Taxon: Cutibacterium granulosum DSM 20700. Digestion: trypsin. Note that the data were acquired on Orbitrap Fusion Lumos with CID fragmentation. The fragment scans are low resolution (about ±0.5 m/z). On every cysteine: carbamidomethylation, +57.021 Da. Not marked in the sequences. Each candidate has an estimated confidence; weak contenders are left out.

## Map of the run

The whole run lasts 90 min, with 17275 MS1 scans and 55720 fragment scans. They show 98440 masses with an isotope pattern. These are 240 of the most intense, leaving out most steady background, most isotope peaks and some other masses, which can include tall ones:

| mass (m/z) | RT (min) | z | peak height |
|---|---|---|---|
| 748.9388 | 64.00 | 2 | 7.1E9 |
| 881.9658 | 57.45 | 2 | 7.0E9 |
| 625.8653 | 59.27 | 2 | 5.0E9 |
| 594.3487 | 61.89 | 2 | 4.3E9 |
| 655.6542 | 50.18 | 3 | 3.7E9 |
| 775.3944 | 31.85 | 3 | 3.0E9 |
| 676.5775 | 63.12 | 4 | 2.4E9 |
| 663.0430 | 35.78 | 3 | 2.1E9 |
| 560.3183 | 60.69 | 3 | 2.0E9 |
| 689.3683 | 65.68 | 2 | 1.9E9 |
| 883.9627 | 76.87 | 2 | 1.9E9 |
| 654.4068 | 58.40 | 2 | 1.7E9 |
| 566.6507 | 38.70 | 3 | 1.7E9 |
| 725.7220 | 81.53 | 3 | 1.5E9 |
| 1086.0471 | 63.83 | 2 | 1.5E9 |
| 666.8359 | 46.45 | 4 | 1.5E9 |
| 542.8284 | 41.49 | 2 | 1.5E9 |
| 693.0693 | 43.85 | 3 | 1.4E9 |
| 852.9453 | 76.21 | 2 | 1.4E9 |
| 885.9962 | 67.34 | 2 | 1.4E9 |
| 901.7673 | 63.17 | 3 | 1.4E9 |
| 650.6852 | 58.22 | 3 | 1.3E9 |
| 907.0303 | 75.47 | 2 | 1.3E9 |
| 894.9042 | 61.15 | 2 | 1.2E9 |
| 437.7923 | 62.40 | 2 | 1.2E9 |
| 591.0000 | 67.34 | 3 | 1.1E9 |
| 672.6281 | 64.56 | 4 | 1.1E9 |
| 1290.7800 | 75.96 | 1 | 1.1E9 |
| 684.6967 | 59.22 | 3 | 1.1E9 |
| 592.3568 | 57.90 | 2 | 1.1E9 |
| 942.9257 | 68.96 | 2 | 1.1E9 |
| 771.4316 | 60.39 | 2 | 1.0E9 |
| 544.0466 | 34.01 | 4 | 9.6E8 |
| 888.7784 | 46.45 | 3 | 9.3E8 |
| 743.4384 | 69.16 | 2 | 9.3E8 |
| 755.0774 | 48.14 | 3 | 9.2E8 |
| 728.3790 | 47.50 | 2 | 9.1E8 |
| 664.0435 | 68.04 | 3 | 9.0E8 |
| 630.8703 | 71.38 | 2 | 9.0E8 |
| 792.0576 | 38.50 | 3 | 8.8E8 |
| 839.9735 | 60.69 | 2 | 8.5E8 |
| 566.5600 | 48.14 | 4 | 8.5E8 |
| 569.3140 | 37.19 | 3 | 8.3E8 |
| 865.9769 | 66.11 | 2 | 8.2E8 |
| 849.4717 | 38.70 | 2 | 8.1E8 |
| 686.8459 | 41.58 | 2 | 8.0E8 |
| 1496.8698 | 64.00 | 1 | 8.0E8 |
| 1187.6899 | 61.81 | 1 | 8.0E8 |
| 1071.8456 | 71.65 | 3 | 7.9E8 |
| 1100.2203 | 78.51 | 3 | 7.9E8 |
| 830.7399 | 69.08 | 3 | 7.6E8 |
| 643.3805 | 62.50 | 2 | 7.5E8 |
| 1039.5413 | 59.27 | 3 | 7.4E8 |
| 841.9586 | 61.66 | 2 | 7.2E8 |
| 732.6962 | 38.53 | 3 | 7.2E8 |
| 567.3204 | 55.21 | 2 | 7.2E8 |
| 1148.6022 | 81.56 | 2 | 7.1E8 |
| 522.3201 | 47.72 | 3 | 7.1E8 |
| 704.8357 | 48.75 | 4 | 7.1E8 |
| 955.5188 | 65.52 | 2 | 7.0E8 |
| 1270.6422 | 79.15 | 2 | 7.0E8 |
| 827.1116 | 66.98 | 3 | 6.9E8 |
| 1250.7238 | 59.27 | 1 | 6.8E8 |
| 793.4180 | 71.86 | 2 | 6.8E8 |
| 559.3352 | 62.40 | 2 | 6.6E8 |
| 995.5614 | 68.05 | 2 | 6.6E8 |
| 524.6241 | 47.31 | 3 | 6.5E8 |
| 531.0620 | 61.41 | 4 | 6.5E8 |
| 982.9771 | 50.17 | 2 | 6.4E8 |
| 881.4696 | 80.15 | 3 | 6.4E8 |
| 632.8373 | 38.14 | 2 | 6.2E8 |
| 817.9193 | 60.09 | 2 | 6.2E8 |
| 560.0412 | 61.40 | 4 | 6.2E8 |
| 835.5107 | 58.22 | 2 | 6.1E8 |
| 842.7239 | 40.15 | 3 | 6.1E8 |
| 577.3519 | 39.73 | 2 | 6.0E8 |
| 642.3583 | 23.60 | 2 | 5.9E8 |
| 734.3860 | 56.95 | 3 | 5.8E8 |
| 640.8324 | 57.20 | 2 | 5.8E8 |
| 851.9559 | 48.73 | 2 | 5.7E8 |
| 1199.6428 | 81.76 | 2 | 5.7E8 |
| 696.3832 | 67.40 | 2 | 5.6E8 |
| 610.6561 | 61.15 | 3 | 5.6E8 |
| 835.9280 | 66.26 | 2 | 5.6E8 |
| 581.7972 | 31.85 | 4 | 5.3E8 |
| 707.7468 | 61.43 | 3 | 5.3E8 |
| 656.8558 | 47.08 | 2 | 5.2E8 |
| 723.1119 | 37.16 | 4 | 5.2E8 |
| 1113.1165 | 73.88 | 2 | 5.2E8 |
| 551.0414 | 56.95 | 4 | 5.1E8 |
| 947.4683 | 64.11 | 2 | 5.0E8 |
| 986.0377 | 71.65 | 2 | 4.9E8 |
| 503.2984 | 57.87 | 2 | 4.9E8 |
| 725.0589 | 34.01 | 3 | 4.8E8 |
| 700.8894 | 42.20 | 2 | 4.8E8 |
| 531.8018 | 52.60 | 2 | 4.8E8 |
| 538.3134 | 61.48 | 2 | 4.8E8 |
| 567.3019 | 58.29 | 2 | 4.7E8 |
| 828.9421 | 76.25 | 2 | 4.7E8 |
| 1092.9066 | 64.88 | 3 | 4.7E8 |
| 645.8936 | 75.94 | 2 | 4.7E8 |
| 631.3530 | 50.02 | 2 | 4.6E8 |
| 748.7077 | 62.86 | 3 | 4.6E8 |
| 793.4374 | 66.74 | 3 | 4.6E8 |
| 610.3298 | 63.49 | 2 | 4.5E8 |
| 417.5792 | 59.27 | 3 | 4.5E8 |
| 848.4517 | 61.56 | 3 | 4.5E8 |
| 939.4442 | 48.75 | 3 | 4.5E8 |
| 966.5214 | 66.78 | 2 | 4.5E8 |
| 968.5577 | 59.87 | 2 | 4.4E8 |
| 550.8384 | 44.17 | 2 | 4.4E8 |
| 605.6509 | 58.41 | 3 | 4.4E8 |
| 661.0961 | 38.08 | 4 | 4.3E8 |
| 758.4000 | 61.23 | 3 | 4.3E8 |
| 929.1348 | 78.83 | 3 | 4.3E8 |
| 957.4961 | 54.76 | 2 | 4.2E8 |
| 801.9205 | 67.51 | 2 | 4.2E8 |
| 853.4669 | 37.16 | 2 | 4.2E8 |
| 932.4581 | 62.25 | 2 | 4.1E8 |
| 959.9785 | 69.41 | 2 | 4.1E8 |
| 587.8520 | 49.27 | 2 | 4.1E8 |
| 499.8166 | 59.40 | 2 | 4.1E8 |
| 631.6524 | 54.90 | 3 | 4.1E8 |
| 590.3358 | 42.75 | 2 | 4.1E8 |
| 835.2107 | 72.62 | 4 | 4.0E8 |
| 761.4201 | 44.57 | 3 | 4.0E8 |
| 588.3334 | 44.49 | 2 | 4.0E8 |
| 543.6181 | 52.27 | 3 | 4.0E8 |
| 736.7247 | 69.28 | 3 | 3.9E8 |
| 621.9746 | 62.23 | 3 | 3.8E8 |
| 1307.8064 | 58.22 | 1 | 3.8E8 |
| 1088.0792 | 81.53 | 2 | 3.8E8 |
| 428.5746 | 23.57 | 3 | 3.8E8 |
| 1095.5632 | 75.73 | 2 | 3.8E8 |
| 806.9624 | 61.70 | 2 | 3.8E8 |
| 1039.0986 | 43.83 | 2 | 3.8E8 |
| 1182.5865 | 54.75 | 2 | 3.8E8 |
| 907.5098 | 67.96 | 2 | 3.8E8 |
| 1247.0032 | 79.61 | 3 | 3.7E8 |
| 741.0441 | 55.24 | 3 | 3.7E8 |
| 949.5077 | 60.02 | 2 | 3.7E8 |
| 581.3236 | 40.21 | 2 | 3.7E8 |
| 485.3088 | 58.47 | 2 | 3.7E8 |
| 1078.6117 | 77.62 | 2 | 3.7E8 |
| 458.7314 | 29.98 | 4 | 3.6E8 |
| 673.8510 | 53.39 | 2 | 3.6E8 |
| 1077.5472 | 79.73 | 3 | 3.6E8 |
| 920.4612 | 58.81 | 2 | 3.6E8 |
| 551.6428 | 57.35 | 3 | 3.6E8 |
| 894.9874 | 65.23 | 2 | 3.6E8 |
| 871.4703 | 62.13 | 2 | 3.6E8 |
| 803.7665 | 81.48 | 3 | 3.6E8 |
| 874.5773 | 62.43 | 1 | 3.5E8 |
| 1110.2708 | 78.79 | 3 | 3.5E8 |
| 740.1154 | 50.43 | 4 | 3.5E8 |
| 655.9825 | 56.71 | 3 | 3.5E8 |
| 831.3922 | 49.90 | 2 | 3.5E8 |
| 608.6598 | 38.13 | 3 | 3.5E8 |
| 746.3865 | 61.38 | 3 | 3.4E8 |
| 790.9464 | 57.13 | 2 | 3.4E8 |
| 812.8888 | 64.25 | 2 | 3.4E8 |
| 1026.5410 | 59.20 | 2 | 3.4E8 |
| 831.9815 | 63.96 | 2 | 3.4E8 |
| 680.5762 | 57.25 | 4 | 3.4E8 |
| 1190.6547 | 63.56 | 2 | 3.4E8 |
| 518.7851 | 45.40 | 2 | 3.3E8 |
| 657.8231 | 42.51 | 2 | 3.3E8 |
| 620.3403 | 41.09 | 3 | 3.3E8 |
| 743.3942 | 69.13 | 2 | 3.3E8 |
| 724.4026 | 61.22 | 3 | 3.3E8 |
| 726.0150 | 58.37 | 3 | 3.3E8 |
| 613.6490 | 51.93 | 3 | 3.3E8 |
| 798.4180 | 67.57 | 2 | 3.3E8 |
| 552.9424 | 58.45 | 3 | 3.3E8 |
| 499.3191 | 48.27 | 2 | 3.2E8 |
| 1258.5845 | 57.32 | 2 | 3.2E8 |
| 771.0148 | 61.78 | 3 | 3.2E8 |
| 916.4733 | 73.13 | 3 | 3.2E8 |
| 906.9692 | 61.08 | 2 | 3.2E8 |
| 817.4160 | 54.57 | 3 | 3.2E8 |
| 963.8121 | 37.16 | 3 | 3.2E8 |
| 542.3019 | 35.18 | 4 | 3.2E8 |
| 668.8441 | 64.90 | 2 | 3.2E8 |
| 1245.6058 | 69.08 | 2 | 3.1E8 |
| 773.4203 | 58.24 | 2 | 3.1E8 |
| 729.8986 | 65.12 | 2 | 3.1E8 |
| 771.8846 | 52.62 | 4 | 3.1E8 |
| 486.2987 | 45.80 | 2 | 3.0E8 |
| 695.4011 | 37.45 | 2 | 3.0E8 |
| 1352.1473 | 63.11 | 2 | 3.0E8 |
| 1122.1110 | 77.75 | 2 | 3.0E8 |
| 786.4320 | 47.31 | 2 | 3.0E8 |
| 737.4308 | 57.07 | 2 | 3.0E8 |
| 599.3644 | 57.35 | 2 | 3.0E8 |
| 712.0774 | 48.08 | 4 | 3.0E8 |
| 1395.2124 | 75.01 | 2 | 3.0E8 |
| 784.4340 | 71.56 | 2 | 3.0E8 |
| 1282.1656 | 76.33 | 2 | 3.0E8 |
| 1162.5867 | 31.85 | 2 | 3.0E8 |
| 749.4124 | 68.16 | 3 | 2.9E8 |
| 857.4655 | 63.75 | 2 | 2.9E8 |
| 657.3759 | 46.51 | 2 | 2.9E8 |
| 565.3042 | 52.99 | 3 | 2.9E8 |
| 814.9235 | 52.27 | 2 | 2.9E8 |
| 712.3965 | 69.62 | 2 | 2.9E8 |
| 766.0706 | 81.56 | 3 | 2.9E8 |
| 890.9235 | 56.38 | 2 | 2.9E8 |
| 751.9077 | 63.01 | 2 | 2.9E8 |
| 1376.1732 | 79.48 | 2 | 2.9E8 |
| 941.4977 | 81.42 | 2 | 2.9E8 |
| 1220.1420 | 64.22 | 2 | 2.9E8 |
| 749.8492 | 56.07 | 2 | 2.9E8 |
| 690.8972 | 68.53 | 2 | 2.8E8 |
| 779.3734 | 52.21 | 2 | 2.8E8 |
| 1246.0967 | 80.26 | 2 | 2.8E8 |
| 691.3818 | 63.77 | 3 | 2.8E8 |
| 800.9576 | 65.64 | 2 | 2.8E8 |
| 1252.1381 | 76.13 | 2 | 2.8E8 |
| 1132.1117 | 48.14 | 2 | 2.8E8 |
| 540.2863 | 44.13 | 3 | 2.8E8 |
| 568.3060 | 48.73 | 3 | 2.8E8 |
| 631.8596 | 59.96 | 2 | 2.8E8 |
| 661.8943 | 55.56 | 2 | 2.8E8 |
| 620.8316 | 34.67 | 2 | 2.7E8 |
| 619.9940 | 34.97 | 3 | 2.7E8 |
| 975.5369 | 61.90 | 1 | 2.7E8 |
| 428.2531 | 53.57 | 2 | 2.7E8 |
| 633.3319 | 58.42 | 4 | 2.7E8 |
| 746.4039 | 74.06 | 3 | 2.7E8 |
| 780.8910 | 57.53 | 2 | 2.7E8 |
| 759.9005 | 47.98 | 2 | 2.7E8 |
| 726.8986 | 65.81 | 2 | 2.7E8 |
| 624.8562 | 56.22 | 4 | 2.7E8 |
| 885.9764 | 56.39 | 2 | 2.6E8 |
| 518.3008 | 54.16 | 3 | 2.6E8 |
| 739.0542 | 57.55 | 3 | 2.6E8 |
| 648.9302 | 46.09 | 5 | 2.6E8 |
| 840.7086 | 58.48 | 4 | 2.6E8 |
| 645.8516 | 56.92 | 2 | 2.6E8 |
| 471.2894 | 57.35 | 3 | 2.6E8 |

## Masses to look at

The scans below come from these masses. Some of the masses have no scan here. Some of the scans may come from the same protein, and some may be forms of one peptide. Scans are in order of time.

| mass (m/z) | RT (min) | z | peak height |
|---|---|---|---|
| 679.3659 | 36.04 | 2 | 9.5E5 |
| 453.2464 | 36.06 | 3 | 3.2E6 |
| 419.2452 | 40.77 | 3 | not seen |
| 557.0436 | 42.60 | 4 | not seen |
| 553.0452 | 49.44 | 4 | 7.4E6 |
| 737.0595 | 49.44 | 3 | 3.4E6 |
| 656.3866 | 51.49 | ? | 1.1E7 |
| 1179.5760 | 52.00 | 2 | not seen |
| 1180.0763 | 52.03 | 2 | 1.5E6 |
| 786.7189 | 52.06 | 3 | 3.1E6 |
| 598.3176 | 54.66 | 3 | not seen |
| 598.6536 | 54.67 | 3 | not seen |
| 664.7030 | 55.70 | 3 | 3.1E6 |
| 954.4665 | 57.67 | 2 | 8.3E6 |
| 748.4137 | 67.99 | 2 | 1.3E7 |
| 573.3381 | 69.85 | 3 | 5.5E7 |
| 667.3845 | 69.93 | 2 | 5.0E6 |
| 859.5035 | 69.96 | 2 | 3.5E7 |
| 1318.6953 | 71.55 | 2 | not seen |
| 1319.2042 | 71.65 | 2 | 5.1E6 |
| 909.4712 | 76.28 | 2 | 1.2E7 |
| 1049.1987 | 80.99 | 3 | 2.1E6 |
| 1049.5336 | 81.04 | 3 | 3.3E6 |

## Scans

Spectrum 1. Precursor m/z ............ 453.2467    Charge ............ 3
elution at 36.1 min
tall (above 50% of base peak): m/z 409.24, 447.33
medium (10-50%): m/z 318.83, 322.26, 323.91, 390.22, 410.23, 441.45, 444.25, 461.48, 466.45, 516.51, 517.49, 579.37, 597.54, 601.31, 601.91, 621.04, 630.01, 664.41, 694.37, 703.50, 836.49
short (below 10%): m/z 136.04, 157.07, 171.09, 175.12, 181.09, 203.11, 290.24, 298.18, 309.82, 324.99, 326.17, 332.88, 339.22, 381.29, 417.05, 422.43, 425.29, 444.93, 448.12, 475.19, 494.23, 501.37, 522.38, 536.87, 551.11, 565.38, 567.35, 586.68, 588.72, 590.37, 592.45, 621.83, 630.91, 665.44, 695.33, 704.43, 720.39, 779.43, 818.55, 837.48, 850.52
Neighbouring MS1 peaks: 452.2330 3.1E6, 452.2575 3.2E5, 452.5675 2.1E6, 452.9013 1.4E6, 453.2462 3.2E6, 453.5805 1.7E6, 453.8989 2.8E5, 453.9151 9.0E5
Top candidate: VGTVHAVDGISFR
Assignment confidence: 0.99
Peaks accounted for:
175.12	y1 +R
322.26	y2 +F
409.24	y3 +S
522.38	y4 +I
579.37	y5 +G
290.24	y5++
694.37	y6 +D
501.37	y9++ +HAV
601.31	y11++ +TV
630.01	y12++ +G
494.23	b5
565.38	b6 +A
664.41	b7 +V
332.88	b7++
779.43	b8 +D
390.22	b8++
836.49	b9 +G
621.04	y12-H2O++
323.91	b7-H2O++
466.45	b10-H2O++
447.33	precursor-H2O+++
410.23	y3 13C
665.44	b7 13C
695.33	y6 13C
837.48	b9 13C

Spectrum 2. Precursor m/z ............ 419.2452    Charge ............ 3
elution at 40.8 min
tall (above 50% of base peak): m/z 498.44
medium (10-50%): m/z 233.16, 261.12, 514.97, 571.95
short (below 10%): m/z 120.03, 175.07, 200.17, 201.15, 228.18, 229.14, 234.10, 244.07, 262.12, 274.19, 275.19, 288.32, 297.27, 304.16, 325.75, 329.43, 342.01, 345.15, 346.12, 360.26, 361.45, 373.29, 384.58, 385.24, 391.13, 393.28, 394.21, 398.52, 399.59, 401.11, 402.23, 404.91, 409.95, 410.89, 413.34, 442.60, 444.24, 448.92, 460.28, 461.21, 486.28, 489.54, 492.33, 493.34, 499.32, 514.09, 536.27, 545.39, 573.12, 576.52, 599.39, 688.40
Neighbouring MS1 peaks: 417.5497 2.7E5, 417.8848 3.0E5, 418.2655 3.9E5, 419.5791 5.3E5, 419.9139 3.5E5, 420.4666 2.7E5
Top candidate: LFVAHDLSVVR
Assignment confidence: 0.99
Peaks accounted for:
175.07	y1 +R
274.19	y2 +V
373.29	y3 +V
460.28	y4 +S
448.92	y8++
498.44	y9++ +V
571.95	y10++ +F
261.12	b2 +LF
360.26	b3 +V
233.16	a2
120.03	imm F
461.21	y4 13C

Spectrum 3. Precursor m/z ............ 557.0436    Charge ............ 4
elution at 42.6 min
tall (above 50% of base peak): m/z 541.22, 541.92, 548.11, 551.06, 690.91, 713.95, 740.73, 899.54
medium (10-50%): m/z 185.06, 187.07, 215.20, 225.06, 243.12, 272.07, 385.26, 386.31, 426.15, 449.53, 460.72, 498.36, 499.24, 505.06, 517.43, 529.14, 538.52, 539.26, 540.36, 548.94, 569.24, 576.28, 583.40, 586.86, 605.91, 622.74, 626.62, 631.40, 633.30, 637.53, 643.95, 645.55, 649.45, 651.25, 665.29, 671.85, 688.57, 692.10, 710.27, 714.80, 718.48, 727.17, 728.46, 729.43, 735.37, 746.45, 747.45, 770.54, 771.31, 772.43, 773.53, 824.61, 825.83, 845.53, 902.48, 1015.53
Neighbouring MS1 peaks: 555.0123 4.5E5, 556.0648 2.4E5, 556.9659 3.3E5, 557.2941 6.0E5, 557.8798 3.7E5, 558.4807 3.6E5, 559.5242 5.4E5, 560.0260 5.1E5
Top candidate: VSELM[Oxidation]GLVGLEPAHANRYPR
Assignment confidence: 0.99
Peaks accounted for:
272.07	y2 +PR
605.91	y10++
690.91	y12++ +GL
740.73	y13++ +V
825.83	y15++ +GL
551.06	y15+++
637.53	y17+++ +LM[Oxidation]
187.07	b2 +VS
576.28	b5 +ELM[Oxidation]
633.30	b6 +G
746.45	b7 +L
845.53	b8 +V
902.48	b9 +G
1015.53	b10 +L
728.46	b7-H2O
747.45	b7 13C

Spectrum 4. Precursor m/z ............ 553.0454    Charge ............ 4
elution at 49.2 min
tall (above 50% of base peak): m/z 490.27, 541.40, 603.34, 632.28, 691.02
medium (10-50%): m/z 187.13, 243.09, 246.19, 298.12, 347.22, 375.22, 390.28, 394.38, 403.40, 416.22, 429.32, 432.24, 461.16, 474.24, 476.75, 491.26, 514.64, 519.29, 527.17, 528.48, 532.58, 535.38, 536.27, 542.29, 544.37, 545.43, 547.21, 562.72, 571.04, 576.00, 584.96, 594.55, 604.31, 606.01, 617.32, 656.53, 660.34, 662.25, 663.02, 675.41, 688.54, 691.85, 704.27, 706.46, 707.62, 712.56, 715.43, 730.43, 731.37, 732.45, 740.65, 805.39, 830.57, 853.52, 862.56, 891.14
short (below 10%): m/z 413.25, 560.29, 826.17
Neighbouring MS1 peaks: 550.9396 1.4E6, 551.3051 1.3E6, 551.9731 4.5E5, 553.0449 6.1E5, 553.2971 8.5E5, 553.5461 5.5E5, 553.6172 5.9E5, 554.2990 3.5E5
Against scan 3, the neutral mass is about 15.99 Da lighter. Shared peaks include scan 3's b2, y10++, y12++ and y13++. Shifted by that mass, divided by the ion's charge: that scan's b5 to 560.29, b6 to 617.32, b7 to 730.43, y17+++ to 632.28.
Top candidate: VSELMGLVGLEPAHANRYPR
Assignment confidence: 0.99
Peaks accounted for:
541.40	y9++
606.01	y10++ +E
691.02	y12++ +GL
461.16	y12+++
740.65	y13++ +V
891.14	y16++ +MGL
632.28	y17+++ +L
675.41	y18+++ +E
704.27	y19+++ +S
187.13	b2 +VS
429.32	b4 +EL
560.29	b5 +M
617.32	b6 +G
730.43	b7 +L
298.12	b3-H2O

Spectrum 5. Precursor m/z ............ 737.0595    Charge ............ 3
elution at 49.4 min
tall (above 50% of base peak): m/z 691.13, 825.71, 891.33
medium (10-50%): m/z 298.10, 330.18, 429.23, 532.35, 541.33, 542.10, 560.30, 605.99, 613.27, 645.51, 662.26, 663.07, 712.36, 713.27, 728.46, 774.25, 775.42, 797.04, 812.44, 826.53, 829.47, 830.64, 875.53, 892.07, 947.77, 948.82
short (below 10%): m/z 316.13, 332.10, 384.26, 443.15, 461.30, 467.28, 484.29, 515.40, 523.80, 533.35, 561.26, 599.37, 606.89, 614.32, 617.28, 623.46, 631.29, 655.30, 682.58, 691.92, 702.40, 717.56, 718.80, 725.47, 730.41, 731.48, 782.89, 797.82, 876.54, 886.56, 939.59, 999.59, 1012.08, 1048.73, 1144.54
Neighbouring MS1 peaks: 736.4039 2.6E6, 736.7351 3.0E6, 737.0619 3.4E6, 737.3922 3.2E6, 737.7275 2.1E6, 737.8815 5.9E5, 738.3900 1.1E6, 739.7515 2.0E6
Same neutral mass as scan 4, at another charge and at about the same time. Shared peaks include scan 4's b5, b6, b7, y9++, y10++, y12++, y12+++ and y16++.
Top candidate: VSELMGLVGLEPAHANRYPR
Assignment confidence: 0.99
Peaks accounted for:
541.33	y9++
605.99	y10++ +E
662.26	y11++ +L
691.13	y12++ +G
461.30	y12+++
797.04	y14++ +LV
825.71	y15++ +G
891.33	y16++ +M
947.77	y17++ +L
1012.08	y18++ +E
316.13	b3 +VSE
429.23	b4 +L
560.30	b5 +M
617.28	b6 +G
730.41	b7 +L
829.47	b8 +V
886.56	b9 +G
999.59	b10 +L
613.27	b12++ +EP
717.56	b14++ +AH
298.10	b3-H2O
599.37	b6-H2O
712.36	b7-H2O
702.40	a7
561.26	b5 13C
713.27	b7-H2O 13C
830.64	b8 13C

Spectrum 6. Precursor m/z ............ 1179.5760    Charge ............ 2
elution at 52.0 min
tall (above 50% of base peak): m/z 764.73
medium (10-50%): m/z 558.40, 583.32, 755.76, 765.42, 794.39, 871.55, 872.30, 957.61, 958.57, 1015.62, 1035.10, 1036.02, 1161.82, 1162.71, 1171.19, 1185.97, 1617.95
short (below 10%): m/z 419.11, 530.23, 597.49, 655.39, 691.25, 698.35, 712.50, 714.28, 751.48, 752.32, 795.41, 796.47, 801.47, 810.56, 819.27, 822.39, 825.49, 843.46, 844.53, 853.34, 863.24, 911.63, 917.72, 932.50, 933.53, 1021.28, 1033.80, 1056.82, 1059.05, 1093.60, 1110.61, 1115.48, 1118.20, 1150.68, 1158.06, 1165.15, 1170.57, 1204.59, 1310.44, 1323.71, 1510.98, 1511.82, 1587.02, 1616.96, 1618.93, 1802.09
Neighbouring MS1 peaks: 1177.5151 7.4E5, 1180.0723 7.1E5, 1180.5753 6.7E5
Top candidate: SSDLVDVDYYQVYPRPQSAR
Assignment confidence: 0.90
Peaks accounted for:
558.40	y5
714.28	y6 +R
764.73	y12++
871.55	y14++ +VD
1035.10	y17++ +LVD
794.39	y7-NH3
957.61	y8-NH3
698.35	b7-H2O
1170.57	precursor-H2O++
795.41	y7-NH3 13C

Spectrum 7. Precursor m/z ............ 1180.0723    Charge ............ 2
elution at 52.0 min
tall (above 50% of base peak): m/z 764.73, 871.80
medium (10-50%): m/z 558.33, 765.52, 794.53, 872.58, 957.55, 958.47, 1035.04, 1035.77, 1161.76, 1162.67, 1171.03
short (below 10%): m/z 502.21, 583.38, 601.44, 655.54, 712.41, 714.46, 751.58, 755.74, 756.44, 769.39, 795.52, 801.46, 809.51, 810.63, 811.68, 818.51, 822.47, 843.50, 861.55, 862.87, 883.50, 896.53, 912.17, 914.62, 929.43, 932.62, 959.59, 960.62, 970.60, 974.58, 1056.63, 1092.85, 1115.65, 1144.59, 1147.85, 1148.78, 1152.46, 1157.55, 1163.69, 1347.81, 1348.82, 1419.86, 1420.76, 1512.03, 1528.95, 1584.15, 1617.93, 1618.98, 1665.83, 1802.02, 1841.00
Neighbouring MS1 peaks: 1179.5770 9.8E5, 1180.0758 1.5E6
Compared with scan 6, this peptide measures about 0.99 Da heavier. Shared peaks include scan 6's y5, y6, y12++ and y14++.
Top candidate: SSDLVDVDYYQ[Deamidated]VYPRPQSAR
Assignment confidence: 0.90
Peaks accounted for:
558.33	y5
714.46	y6 +R
974.58	y8 +YP
1528.95	y12
764.73	y12++
822.47	y13++ +D
871.80	y14++ +V
929.43	y15++ +D
1035.77	y17++ +LV
502.21	b5
1157.55	b10
1802.02	b15
794.53	y7-NH3
957.55	y8-NH3
1056.63	y9-NH3
1347.81	y11-H2O
1841.00	y15-NH3
1171.03	precursor-H2O++
795.52	y7-NH3 13C
958.47	y8-NH3 13C

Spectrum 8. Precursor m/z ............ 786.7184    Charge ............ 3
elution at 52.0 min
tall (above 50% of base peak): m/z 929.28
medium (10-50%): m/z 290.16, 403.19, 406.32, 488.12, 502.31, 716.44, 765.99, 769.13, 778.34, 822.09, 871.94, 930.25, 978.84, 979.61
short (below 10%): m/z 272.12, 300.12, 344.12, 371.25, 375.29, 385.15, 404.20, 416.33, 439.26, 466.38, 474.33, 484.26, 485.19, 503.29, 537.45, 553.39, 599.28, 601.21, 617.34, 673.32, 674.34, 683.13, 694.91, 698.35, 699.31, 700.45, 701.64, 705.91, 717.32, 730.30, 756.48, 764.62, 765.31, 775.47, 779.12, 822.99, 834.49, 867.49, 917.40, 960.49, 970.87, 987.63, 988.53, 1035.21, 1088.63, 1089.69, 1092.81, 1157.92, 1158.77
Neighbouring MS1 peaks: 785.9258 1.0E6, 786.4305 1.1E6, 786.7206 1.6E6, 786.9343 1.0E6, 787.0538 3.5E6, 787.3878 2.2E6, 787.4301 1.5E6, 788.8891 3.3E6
Relative to scan 7, this peptide measures about 1.00 Da lighter. Shared peaks include that scan's b5, y12++, y13++ and y15++.
Top candidate: SSDLVDVDYYQVYPRPQSAR
Assignment confidence: 0.99
Peaks accounted for:
406.32	y7++
488.12	y8++ +Y
683.13	y11++ +YQV
764.62	y12++ +Y
822.09	y13++ +D
929.28	y15++ +DV
978.84	y16++ +V
1035.21	y17++ +L
290.16	b3 +SSD
403.19	b4 +L
502.31	b5 +V
617.34	b6 +D
716.44	b7 +V
272.12	b3-H2O
484.26	b5-H2O
599.28	b6-H2O
698.35	b7-H2O
474.33	a5
1092.81	y18++ or b19++
404.20	b4 13C
503.29	b5 13C
717.32	b7 13C

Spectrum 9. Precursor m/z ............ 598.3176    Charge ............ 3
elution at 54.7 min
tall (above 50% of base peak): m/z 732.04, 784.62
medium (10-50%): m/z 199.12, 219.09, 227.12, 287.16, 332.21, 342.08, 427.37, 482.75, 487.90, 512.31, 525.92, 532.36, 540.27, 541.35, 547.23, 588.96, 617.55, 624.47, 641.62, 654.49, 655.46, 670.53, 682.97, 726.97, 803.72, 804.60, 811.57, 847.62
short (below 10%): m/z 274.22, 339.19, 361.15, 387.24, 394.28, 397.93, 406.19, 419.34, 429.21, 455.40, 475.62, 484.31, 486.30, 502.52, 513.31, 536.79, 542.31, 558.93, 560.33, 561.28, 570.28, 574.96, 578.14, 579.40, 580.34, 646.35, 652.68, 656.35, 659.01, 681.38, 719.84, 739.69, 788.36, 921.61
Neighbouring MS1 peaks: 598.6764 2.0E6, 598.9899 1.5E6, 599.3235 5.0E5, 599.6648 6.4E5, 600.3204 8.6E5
Against scan 4, this peptide measures about 416.22 Da lighter. Shared peaks include scan 4's b4 and b5. Moved by the same mass, divided by the ion's charge: that scan's y10++ to 397.93 (y7++ here), y12++ to 482.75 (y9++ here), y16++ to 682.97 (y13++ here).
Top candidate: VSELMGLVGLEPAHANR
Assignment confidence: 0.99
Peaks accounted for:
397.93	y7++
482.75	y9++ +GL
588.96	y11++ +LV
617.55	y12++ +G
682.97	y13++ +M
739.69	y14++ +L
847.62	y16++ +SE
429.21	b4
560.33	b5 +M
532.36	y10++ or a5

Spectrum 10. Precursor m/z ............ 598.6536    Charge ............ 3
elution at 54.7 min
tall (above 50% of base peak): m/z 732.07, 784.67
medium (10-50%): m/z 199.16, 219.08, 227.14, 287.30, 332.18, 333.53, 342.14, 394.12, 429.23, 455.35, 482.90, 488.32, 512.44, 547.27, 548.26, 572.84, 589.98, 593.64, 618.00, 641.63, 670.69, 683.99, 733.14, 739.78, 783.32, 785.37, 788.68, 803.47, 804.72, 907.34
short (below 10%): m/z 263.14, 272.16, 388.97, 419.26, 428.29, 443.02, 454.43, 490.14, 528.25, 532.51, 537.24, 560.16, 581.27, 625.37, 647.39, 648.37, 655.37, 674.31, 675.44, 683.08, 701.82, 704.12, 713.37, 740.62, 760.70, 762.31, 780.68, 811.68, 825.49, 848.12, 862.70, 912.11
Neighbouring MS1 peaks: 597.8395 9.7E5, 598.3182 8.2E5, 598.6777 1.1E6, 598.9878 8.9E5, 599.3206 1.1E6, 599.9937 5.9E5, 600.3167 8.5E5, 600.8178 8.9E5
Top candidate: VSELMGLVGLEPAHANR via the M+1 peak
Assignment confidence: 0.70
Next best: other (prob. 0.30)
Peaks accounted for:
907.34	y8
454.43	y8++
482.90	y9++ +G
532.51	y10++ +V
683.08	y13++ +MGL
739.78	y14++ +L
429.23	b4
560.16	b5 +M
272.16	y2-NH3
342.14	y3-H2O
647.39	y6-H2O
648.37	y6-NH3

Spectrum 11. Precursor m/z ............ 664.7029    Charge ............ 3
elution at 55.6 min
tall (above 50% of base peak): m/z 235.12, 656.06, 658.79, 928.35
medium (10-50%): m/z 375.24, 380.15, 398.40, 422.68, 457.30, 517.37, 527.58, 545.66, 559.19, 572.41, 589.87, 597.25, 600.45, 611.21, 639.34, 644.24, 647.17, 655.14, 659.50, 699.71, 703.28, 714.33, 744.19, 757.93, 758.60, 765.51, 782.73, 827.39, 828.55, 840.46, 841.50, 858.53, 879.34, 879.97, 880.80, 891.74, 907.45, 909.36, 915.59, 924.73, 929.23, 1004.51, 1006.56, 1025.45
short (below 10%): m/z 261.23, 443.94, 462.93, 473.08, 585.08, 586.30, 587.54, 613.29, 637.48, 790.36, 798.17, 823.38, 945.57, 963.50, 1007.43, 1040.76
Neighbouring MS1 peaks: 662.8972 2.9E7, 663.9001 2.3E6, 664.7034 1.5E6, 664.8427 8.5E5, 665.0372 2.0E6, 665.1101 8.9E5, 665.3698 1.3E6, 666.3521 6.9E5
Top candidate: HPYTIGLLGSLPRPDLDK
Assignment confidence: 0.75
Next best: other (prob. 0.25)
Peaks accounted for:
375.24	y3 +LDK
840.46	y7
1040.76	y9 +SL
798.17	y15++
879.97	y16++ +Y
928.35	y17++ +P
235.12	b2 +HP
380.15	b3-H2O
658.79	precursor-H2O+++
841.50	y7 13C

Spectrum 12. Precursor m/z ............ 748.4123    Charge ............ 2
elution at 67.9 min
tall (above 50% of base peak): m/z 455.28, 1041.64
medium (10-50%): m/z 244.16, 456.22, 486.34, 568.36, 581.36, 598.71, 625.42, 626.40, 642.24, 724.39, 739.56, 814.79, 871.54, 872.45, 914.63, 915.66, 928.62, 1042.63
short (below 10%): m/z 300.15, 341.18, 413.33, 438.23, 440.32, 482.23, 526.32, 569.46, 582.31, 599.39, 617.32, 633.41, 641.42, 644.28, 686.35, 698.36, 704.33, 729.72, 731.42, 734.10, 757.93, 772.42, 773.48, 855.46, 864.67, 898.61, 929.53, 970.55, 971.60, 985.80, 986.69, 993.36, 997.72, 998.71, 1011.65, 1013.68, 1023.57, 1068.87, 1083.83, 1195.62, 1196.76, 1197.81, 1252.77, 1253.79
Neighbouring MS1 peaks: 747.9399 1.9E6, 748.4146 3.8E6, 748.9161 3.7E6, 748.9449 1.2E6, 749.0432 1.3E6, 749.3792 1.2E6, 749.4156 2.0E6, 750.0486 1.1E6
Top candidate: AVELLDMVGIPNPK
Assignment confidence: 0.99
Peaks accounted for:
244.16	y2 +PK
455.28	y4 +PN
568.36	y5 +I
625.42	y6 +G
724.39	y7 +V
855.46	y8 +M
970.55	y9 +D
1196.76	y11 +LL
300.15	b3 +AVE
413.33	b4 +L
526.32	b5 +L
641.42	b6 +D
772.42	b7 +M
871.54	b8 +V
928.62	b9 +G
1041.64	b10 +I
1252.77	b12 +PN
341.18	y3-NH3
438.23	y4-NH3
1023.57	b10-H2O
1013.68	a10
739.56	precursor-H2O++
456.22	y4 13C
569.46	y5 13C
626.40	y6 13C
872.45	b8 13C
929.53	b9 13C
971.60	y9 13C
1042.63	b10 13C
1197.81	y11 13C
1253.79	b12 13C

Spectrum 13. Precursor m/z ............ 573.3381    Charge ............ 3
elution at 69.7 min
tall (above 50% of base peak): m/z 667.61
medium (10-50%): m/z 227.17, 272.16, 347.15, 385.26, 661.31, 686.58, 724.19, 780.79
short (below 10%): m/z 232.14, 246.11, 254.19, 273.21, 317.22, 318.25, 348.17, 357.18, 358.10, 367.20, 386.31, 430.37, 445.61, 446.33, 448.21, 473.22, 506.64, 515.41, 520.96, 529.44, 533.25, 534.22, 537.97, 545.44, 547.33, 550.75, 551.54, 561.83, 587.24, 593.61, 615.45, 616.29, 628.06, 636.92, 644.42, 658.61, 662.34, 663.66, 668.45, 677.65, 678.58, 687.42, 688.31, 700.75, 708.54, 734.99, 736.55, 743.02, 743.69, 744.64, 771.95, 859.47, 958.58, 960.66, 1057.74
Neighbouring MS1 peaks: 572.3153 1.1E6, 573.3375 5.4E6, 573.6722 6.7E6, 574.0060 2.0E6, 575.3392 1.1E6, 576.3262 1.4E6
Top candidate: SALLPILHLVQSVDGR
Assignment confidence: 0.99
Peaks accounted for:
232.14	y2 +GR
347.15	y3 +D
446.33	y4 +V
533.25	y5 +S
661.31	y6 +Q
667.61	y12++
724.19	y13++ +L
780.79	y14++ +L
272.16	b3 +SAL
385.26	b4 +L
708.54	b7 +PIL
958.58	b9 +HL
529.44	b10++ +V
593.61	b11++ +Q
636.92	b12++ +S
686.58	b13++ +V
367.20	b4-H2O
677.65	b13-H2O++
386.31	b4 13C
534.22	y5 13C
662.34	y6 13C

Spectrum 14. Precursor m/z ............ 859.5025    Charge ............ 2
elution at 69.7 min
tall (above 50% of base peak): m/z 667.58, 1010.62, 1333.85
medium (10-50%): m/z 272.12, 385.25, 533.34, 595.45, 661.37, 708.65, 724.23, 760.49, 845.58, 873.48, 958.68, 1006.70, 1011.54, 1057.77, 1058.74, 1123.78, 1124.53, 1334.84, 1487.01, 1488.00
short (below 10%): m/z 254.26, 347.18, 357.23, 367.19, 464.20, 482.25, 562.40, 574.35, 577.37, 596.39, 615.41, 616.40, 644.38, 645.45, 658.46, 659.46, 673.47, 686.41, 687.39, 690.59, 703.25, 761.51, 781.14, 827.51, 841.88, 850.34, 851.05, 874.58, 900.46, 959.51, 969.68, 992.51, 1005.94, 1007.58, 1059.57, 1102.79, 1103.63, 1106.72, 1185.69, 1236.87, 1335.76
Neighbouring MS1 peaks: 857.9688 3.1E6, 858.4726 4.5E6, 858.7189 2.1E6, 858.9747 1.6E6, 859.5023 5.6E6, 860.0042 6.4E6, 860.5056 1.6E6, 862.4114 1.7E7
Same neutral mass as scan 13, in a different charge state and at about the same time. Recurring here: that scan's b4, b7, b9, y3, y5, y6, y12++ and y13++.
Top candidate: SALLPILHLVQSVDGR
Assignment confidence: 0.99
Peaks accounted for:
347.18	y3 +DGR
533.34	y5 +SV
661.37	y6 +Q
760.49	y7 +V
873.48	y8 +L
1010.62	y9 +H
1123.78	y10 +L
562.40	y10++
1236.87	y11 +I
1333.85	y12 +P
667.58	y12++
724.23	y13++ +L
272.12	b3 +SAL
385.25	b4 +L
482.25	b5 +P
595.45	b6 +I
708.65	b7 +L
845.58	b8 +H
958.68	b9 +L
1057.77	b10 +V
1185.69	b11 +Q
1487.01	b14 +SVD
644.38	y6-NH3
992.51	y9-H2O
1106.72	y10-NH3
658.46	y12-H2O++
254.26	b3-H2O
367.19	b4-H2O
577.37	b6-H2O
690.59	b7-H2O
827.51	b8-H2O
357.23	a4
596.39	b6 13C
645.45	y6-NH3 13C
761.51	y7 13C
874.58	y8 13C
959.51	b9 13C
1011.54	y9 13C
1334.84	y12 13C
1488.00	b14 13C

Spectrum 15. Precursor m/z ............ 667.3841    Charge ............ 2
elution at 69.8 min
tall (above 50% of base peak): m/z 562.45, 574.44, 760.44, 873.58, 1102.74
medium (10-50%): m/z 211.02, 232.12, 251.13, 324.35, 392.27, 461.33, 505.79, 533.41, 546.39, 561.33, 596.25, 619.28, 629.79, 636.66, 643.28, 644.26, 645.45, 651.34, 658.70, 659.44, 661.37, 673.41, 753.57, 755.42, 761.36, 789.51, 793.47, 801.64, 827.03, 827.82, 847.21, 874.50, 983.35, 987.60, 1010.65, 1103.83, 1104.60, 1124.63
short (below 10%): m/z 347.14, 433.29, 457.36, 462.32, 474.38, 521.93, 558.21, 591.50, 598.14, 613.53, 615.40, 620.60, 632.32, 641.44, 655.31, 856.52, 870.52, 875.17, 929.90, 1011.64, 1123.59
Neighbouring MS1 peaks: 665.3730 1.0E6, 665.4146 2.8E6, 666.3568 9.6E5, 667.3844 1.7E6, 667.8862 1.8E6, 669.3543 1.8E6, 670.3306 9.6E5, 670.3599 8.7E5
Against scan 14, the neutral mass is about 384.24 Da lighter. The two peak together, so the shorter may have broken off the longer in the ion source. The peaks in common include that scan's y3, y5, y6, y7, y8, y9, y10 and y10++. Moved by the same mass: that scan's b6 to 211.02 (b2 here), b7 to 324.35 (b3 here), b8 to 461.33 (b4 here), b9 to 574.44 (b5 here), b10 to 673.41 (b6 here).
Top candidate: PILHLVQSVDGR
Assignment confidence: 0.99
Peaks accounted for:
232.12	y2 +GR
347.14	y3 +D
533.41	y5 +SV
661.37	y6 +Q
760.44	y7 +V
873.58	y8 +L
1010.65	y9 +H
505.79	y9++
1123.59	y10 +L
562.45	y10++
211.02	b2 +PI
324.35	b3 +L
461.33	b4 +H
574.44	b5 +L
673.41	b6 +V
801.64	b7 +Q
987.60	b9 +SV
1102.74	b10 +D
856.52	y8-NH3
870.52	b8-H2O
433.29	a4
546.39	a5
658.70	precursor-H2O++
462.32	b4 13C
761.36	y7 13C
874.50	y8 13C
1011.64	y9 13C
1103.83	b10 13C

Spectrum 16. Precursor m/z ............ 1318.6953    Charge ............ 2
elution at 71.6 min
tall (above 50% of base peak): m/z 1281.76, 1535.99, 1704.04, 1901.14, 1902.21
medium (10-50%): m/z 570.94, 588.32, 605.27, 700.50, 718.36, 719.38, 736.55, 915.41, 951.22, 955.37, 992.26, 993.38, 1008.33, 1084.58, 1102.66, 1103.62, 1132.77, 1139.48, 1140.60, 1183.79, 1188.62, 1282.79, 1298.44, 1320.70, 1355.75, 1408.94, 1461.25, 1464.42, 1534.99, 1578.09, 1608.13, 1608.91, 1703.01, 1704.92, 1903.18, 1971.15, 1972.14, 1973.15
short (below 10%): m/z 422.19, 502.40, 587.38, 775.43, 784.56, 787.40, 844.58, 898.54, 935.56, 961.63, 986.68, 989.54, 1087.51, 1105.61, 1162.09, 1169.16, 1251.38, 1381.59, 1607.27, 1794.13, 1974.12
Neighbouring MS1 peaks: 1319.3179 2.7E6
Top candidate: TFESSALPTPAPGVPVLQVEDLNVR
Assignment confidence: 0.85
Next best: other (prob. 0.15)
Peaks accounted for:
844.58	y7
1281.76	y11
1534.99	y14 +PGV
1703.01	y16 +PA
1901.14	y18 +PT
951.22	y18++
736.55	b7
1102.66	b11
1355.75	b14 +PGV
605.27	b6-H2O
718.36	b7-H2O
1084.58	b11-H2O
1282.79	y11 13C
1902.21	y18 13C

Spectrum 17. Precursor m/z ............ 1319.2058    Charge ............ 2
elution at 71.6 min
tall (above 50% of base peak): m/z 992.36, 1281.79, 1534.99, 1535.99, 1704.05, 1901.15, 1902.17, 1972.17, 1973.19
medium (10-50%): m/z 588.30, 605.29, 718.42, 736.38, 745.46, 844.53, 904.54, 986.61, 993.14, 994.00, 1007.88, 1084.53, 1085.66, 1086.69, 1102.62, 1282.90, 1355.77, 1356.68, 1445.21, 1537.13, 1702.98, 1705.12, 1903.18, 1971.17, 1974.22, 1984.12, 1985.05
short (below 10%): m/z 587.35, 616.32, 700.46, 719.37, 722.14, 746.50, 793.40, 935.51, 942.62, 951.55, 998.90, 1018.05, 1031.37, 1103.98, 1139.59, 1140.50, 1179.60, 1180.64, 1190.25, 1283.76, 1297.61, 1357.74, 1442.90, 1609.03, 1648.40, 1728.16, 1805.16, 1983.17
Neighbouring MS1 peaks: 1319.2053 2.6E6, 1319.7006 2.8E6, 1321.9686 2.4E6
Top candidate: TFESSALPTPAPGVPVLQVEDLNVR via the M+1 peak
Assignment confidence: 0.95
Peaks accounted for:
616.32	y5
745.46	y6 +E
844.53	y7 +V
1085.66	y9 +LQ
1281.79	y11 +PV
1534.99	y14 +PGV
1702.98	y16 +PA
1901.15	y18 +PT
1007.88	y19++ +L
736.38	b7
1102.62	b11
1355.77	b14 +PGV
605.29	b6-H2O
718.42	b7-H2O
1084.53	b11-H2O
719.37	b7-H2O 13C
746.50	y6 13C
1282.90	y11 13C
1535.99	y14 13C

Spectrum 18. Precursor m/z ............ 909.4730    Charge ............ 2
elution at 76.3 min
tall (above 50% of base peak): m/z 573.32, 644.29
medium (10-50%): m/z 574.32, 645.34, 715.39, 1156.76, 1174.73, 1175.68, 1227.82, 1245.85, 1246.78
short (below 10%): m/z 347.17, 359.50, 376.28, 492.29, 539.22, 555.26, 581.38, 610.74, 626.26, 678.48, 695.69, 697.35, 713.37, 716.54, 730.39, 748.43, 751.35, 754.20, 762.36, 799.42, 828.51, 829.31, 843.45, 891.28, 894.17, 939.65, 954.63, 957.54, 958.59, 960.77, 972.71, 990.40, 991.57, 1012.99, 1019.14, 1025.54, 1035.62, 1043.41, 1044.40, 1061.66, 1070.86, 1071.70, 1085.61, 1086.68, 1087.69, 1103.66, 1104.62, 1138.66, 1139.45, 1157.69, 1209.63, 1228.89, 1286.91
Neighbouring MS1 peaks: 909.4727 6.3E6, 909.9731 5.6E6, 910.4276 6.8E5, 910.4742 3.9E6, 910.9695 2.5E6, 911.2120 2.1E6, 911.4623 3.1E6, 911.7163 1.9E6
Top candidate: TTTIMSILELAAPEDGR
Assignment confidence: 0.90
Peaks accounted for:
573.32	y5
644.29	y6 +A
715.39	y7 +A
828.51	y8 +L
957.54	y9 +E
1103.66	b10
1174.73	b11 +A
1245.85	b12 +A
555.26	y5-H2O
697.35	y7-H2O
730.39	b7-H2O
843.45	b8-H2O
972.71	b9-H2O
1085.61	b10-H2O
1156.76	b11-H2O
1227.82	b12-H2O
574.32	y5 13C
645.34	y6 13C
716.54	y7 13C
829.31	y8 13C
958.59	y9 13C
1086.68	b10-H2O 13C
1104.62	b10 13C
1157.69	b11-H2O 13C
1175.68	b11 13C
1228.89	b12-H2O 13C
1246.78	b12 13C

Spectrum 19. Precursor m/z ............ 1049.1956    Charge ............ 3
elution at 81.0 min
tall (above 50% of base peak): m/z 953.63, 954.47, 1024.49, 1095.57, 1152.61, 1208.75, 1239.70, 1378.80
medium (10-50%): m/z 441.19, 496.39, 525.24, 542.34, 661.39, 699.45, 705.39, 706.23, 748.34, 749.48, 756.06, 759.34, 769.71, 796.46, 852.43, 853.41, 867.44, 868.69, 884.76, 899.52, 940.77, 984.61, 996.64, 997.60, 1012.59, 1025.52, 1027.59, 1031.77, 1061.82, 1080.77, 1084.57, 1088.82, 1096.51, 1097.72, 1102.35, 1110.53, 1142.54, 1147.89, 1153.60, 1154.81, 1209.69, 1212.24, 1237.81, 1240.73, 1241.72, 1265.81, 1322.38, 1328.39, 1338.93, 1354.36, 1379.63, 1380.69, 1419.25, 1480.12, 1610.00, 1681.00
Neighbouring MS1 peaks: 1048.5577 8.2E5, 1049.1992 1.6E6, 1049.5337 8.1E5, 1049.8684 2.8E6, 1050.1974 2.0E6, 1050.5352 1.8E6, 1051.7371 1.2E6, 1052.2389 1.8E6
Top candidate: VSPAGIEAAAEVLGITEAQVSGAATFYTMYK
Assignment confidence: 0.99
Peaks accounted for:
441.19	y3 +MYK
542.34	y4 +T
705.39	y5 +Y
852.43	y6 +F
953.63	y7 +T
1024.49	y8 +A
1152.61	y10 +GA
1239.70	y11 +S
769.71	y14++ +AQV
884.76	y16++ +TE
796.46	b9
867.44	b10 +A
996.64	b11 +E
1208.75	b13 +VL
1265.81	b14 +G
1378.80	b15 +I
997.60	b21++
1061.82	b23++ +GA
1147.89	b25++ +AT
1212.24	b26-H2O++
525.24	y4-NH3 or b6
1095.57	y9 or b12
1237.81	y24-H2O++ or a14
706.23	y5 13C
853.41	y6 13C
954.47	y7 13C
1025.52	y8 13C
1153.60	y10 13C
1209.69	b13 13C
1240.73	y11 13C
1379.63	b15 13C

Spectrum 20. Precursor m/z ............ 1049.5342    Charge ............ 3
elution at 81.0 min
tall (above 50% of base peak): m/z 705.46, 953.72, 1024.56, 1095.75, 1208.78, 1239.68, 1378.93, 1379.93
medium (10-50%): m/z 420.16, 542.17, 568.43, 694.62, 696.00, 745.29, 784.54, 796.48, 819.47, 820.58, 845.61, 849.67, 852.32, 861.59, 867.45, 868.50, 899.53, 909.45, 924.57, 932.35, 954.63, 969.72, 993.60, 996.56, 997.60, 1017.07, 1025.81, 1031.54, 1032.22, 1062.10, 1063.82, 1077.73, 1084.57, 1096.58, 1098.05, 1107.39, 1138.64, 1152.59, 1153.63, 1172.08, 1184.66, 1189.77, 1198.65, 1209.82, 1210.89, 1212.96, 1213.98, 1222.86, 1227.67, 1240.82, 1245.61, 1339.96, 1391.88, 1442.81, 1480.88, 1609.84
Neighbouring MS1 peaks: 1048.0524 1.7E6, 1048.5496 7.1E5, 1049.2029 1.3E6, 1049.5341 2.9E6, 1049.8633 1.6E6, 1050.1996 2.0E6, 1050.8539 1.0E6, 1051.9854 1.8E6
Top candidate: VSPAGIEAAAEVLGITEAQVSGAATFYTMYK via the M+1 peak
Assignment confidence: 0.85
Next best: other (prob. 0.15)
Peaks accounted for:
542.17	y4
705.46	y5 +Y
953.72	y7 +TF
1024.56	y8 +A
1152.59	y10 +GA
1239.68	y11 +S
969.72	y18++
796.48	b9
867.45	b10 +A
996.56	b11 +E
1208.78	b13 +VL
1378.93	b15 +GI
1017.07	y19-H2O++ or b22-H2O++
1077.73	b12-H2O or y9-H2O
1095.75	b12 or y9
954.63	y7 13C
1153.63	y10 13C
1209.82	b13 13C
1240.82	y11 13C
1379.93	b15 13C

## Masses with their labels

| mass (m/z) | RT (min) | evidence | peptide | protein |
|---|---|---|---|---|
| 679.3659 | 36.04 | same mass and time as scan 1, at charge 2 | VGTVHAVDGISFR | Peptide ABC transporter ATP-binding protein (A0A9X5LW88) |
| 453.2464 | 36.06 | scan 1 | VGTVHAVDGISFR | Peptide ABC transporter ATP-binding protein (A0A9X5LW88) |
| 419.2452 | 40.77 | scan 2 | LFVAHDLSVVR | Peptide ABC transporter ATP-binding protein (A0A9X5LW88) |
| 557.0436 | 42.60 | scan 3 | VSELM[Oxidation]GLVGLEPAHANRYPR | Peptide ABC transporter ATP-binding protein (A0A9X5LW88) |
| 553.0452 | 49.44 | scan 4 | VSELMGLVGLEPAHANRYPR | Peptide ABC transporter ATP-binding protein (A0A9X5LW88) |
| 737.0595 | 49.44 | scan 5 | VSELMGLVGLEPAHANRYPR | Peptide ABC transporter ATP-binding protein (A0A9X5LW88) |
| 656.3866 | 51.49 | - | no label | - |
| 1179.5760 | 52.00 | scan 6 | SSDLVDVDYYQVYPRPQSAR | Peptide ABC transporter ATP-binding protein (A0A9X5LW88) |
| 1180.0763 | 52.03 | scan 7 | SSDLVDVDYYQ[Deamidated]VYPRPQSAR | Peptide ABC transporter ATP-binding protein (A0A9X5LW88) |
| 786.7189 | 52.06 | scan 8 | SSDLVDVDYYQVYPRPQSAR | Peptide ABC transporter ATP-binding protein (A0A9X5LW88) |
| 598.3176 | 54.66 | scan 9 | VSELMGLVGLEPAHANR | Peptide ABC transporter ATP-binding protein (A0A9X5LW88) |
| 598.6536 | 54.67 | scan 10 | VSELMGLVGLEPAHANR via the M+1 peak (uncertain) | Peptide ABC transporter ATP-binding protein (A0A9X5LW88), if the peptide is right |
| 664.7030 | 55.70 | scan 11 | HPYTIGLLGSLPRPDLDK (uncertain) | Peptide ABC transporter ATP-binding protein (A0A9X5LW88), if the peptide is right |
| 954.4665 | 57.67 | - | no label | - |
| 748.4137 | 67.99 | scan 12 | AVELLDMVGIPNPK | Peptide ABC transporter ATP-binding protein (A0A9X5LW88) |
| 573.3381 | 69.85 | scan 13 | SALLPILHLVQSVDGR | NADH dehydrogenase (U1EXH4) |
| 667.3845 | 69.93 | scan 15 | PILHLVQSVDGR | NADH dehydrogenase (U1EXH4) |
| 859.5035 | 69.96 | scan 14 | SALLPILHLVQSVDGR | NADH dehydrogenase (U1EXH4) |
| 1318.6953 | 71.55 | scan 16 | TFESSALPTPAPGVPVLQVEDLNVR | Peptide ABC transporter ATP-binding protein (A0A9X5LW88) |
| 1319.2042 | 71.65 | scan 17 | TFESSALPTPAPGVPVLQVEDLNVR via the M+1 peak | Peptide ABC transporter ATP-binding protein (A0A9X5LW88) |
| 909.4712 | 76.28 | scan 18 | TTTIMSILELAAPEDGR | Peptide ABC transporter ATP-binding protein (A0A9X5LW88) |
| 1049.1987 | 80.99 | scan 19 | VSPAGIEAAAEVLGITEAQVSGAATFYTMYK | NADH dehydrogenase (U1EXH4) |
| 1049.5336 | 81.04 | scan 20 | VSPAGIEAAAEVLGITEAQVSGAATFYTMYK via the M+1 peak | NADH dehydrogenase (U1EXH4) |

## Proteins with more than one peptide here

- Scans 1, 2, 3, 4, 5, 6, 7, 8, 9, 12, 16, 17 and 18: 8 peptides of Peptide ABC transporter ATP-binding protein (L860_01360, A0A9X5LW88). These scans cover residues 8-32, 151-164, 340-359, 399-411, 429-445, 507-526 and 582-592 of its 710 residues. Scans 10 and 11 may belong here too.
- Scans 13, 14, 15, 19 and 20: 3 peptides of NADH dehydrogenase (H641_05898, U1EXH4). These scans cover residues 52-98 of its 255 residues.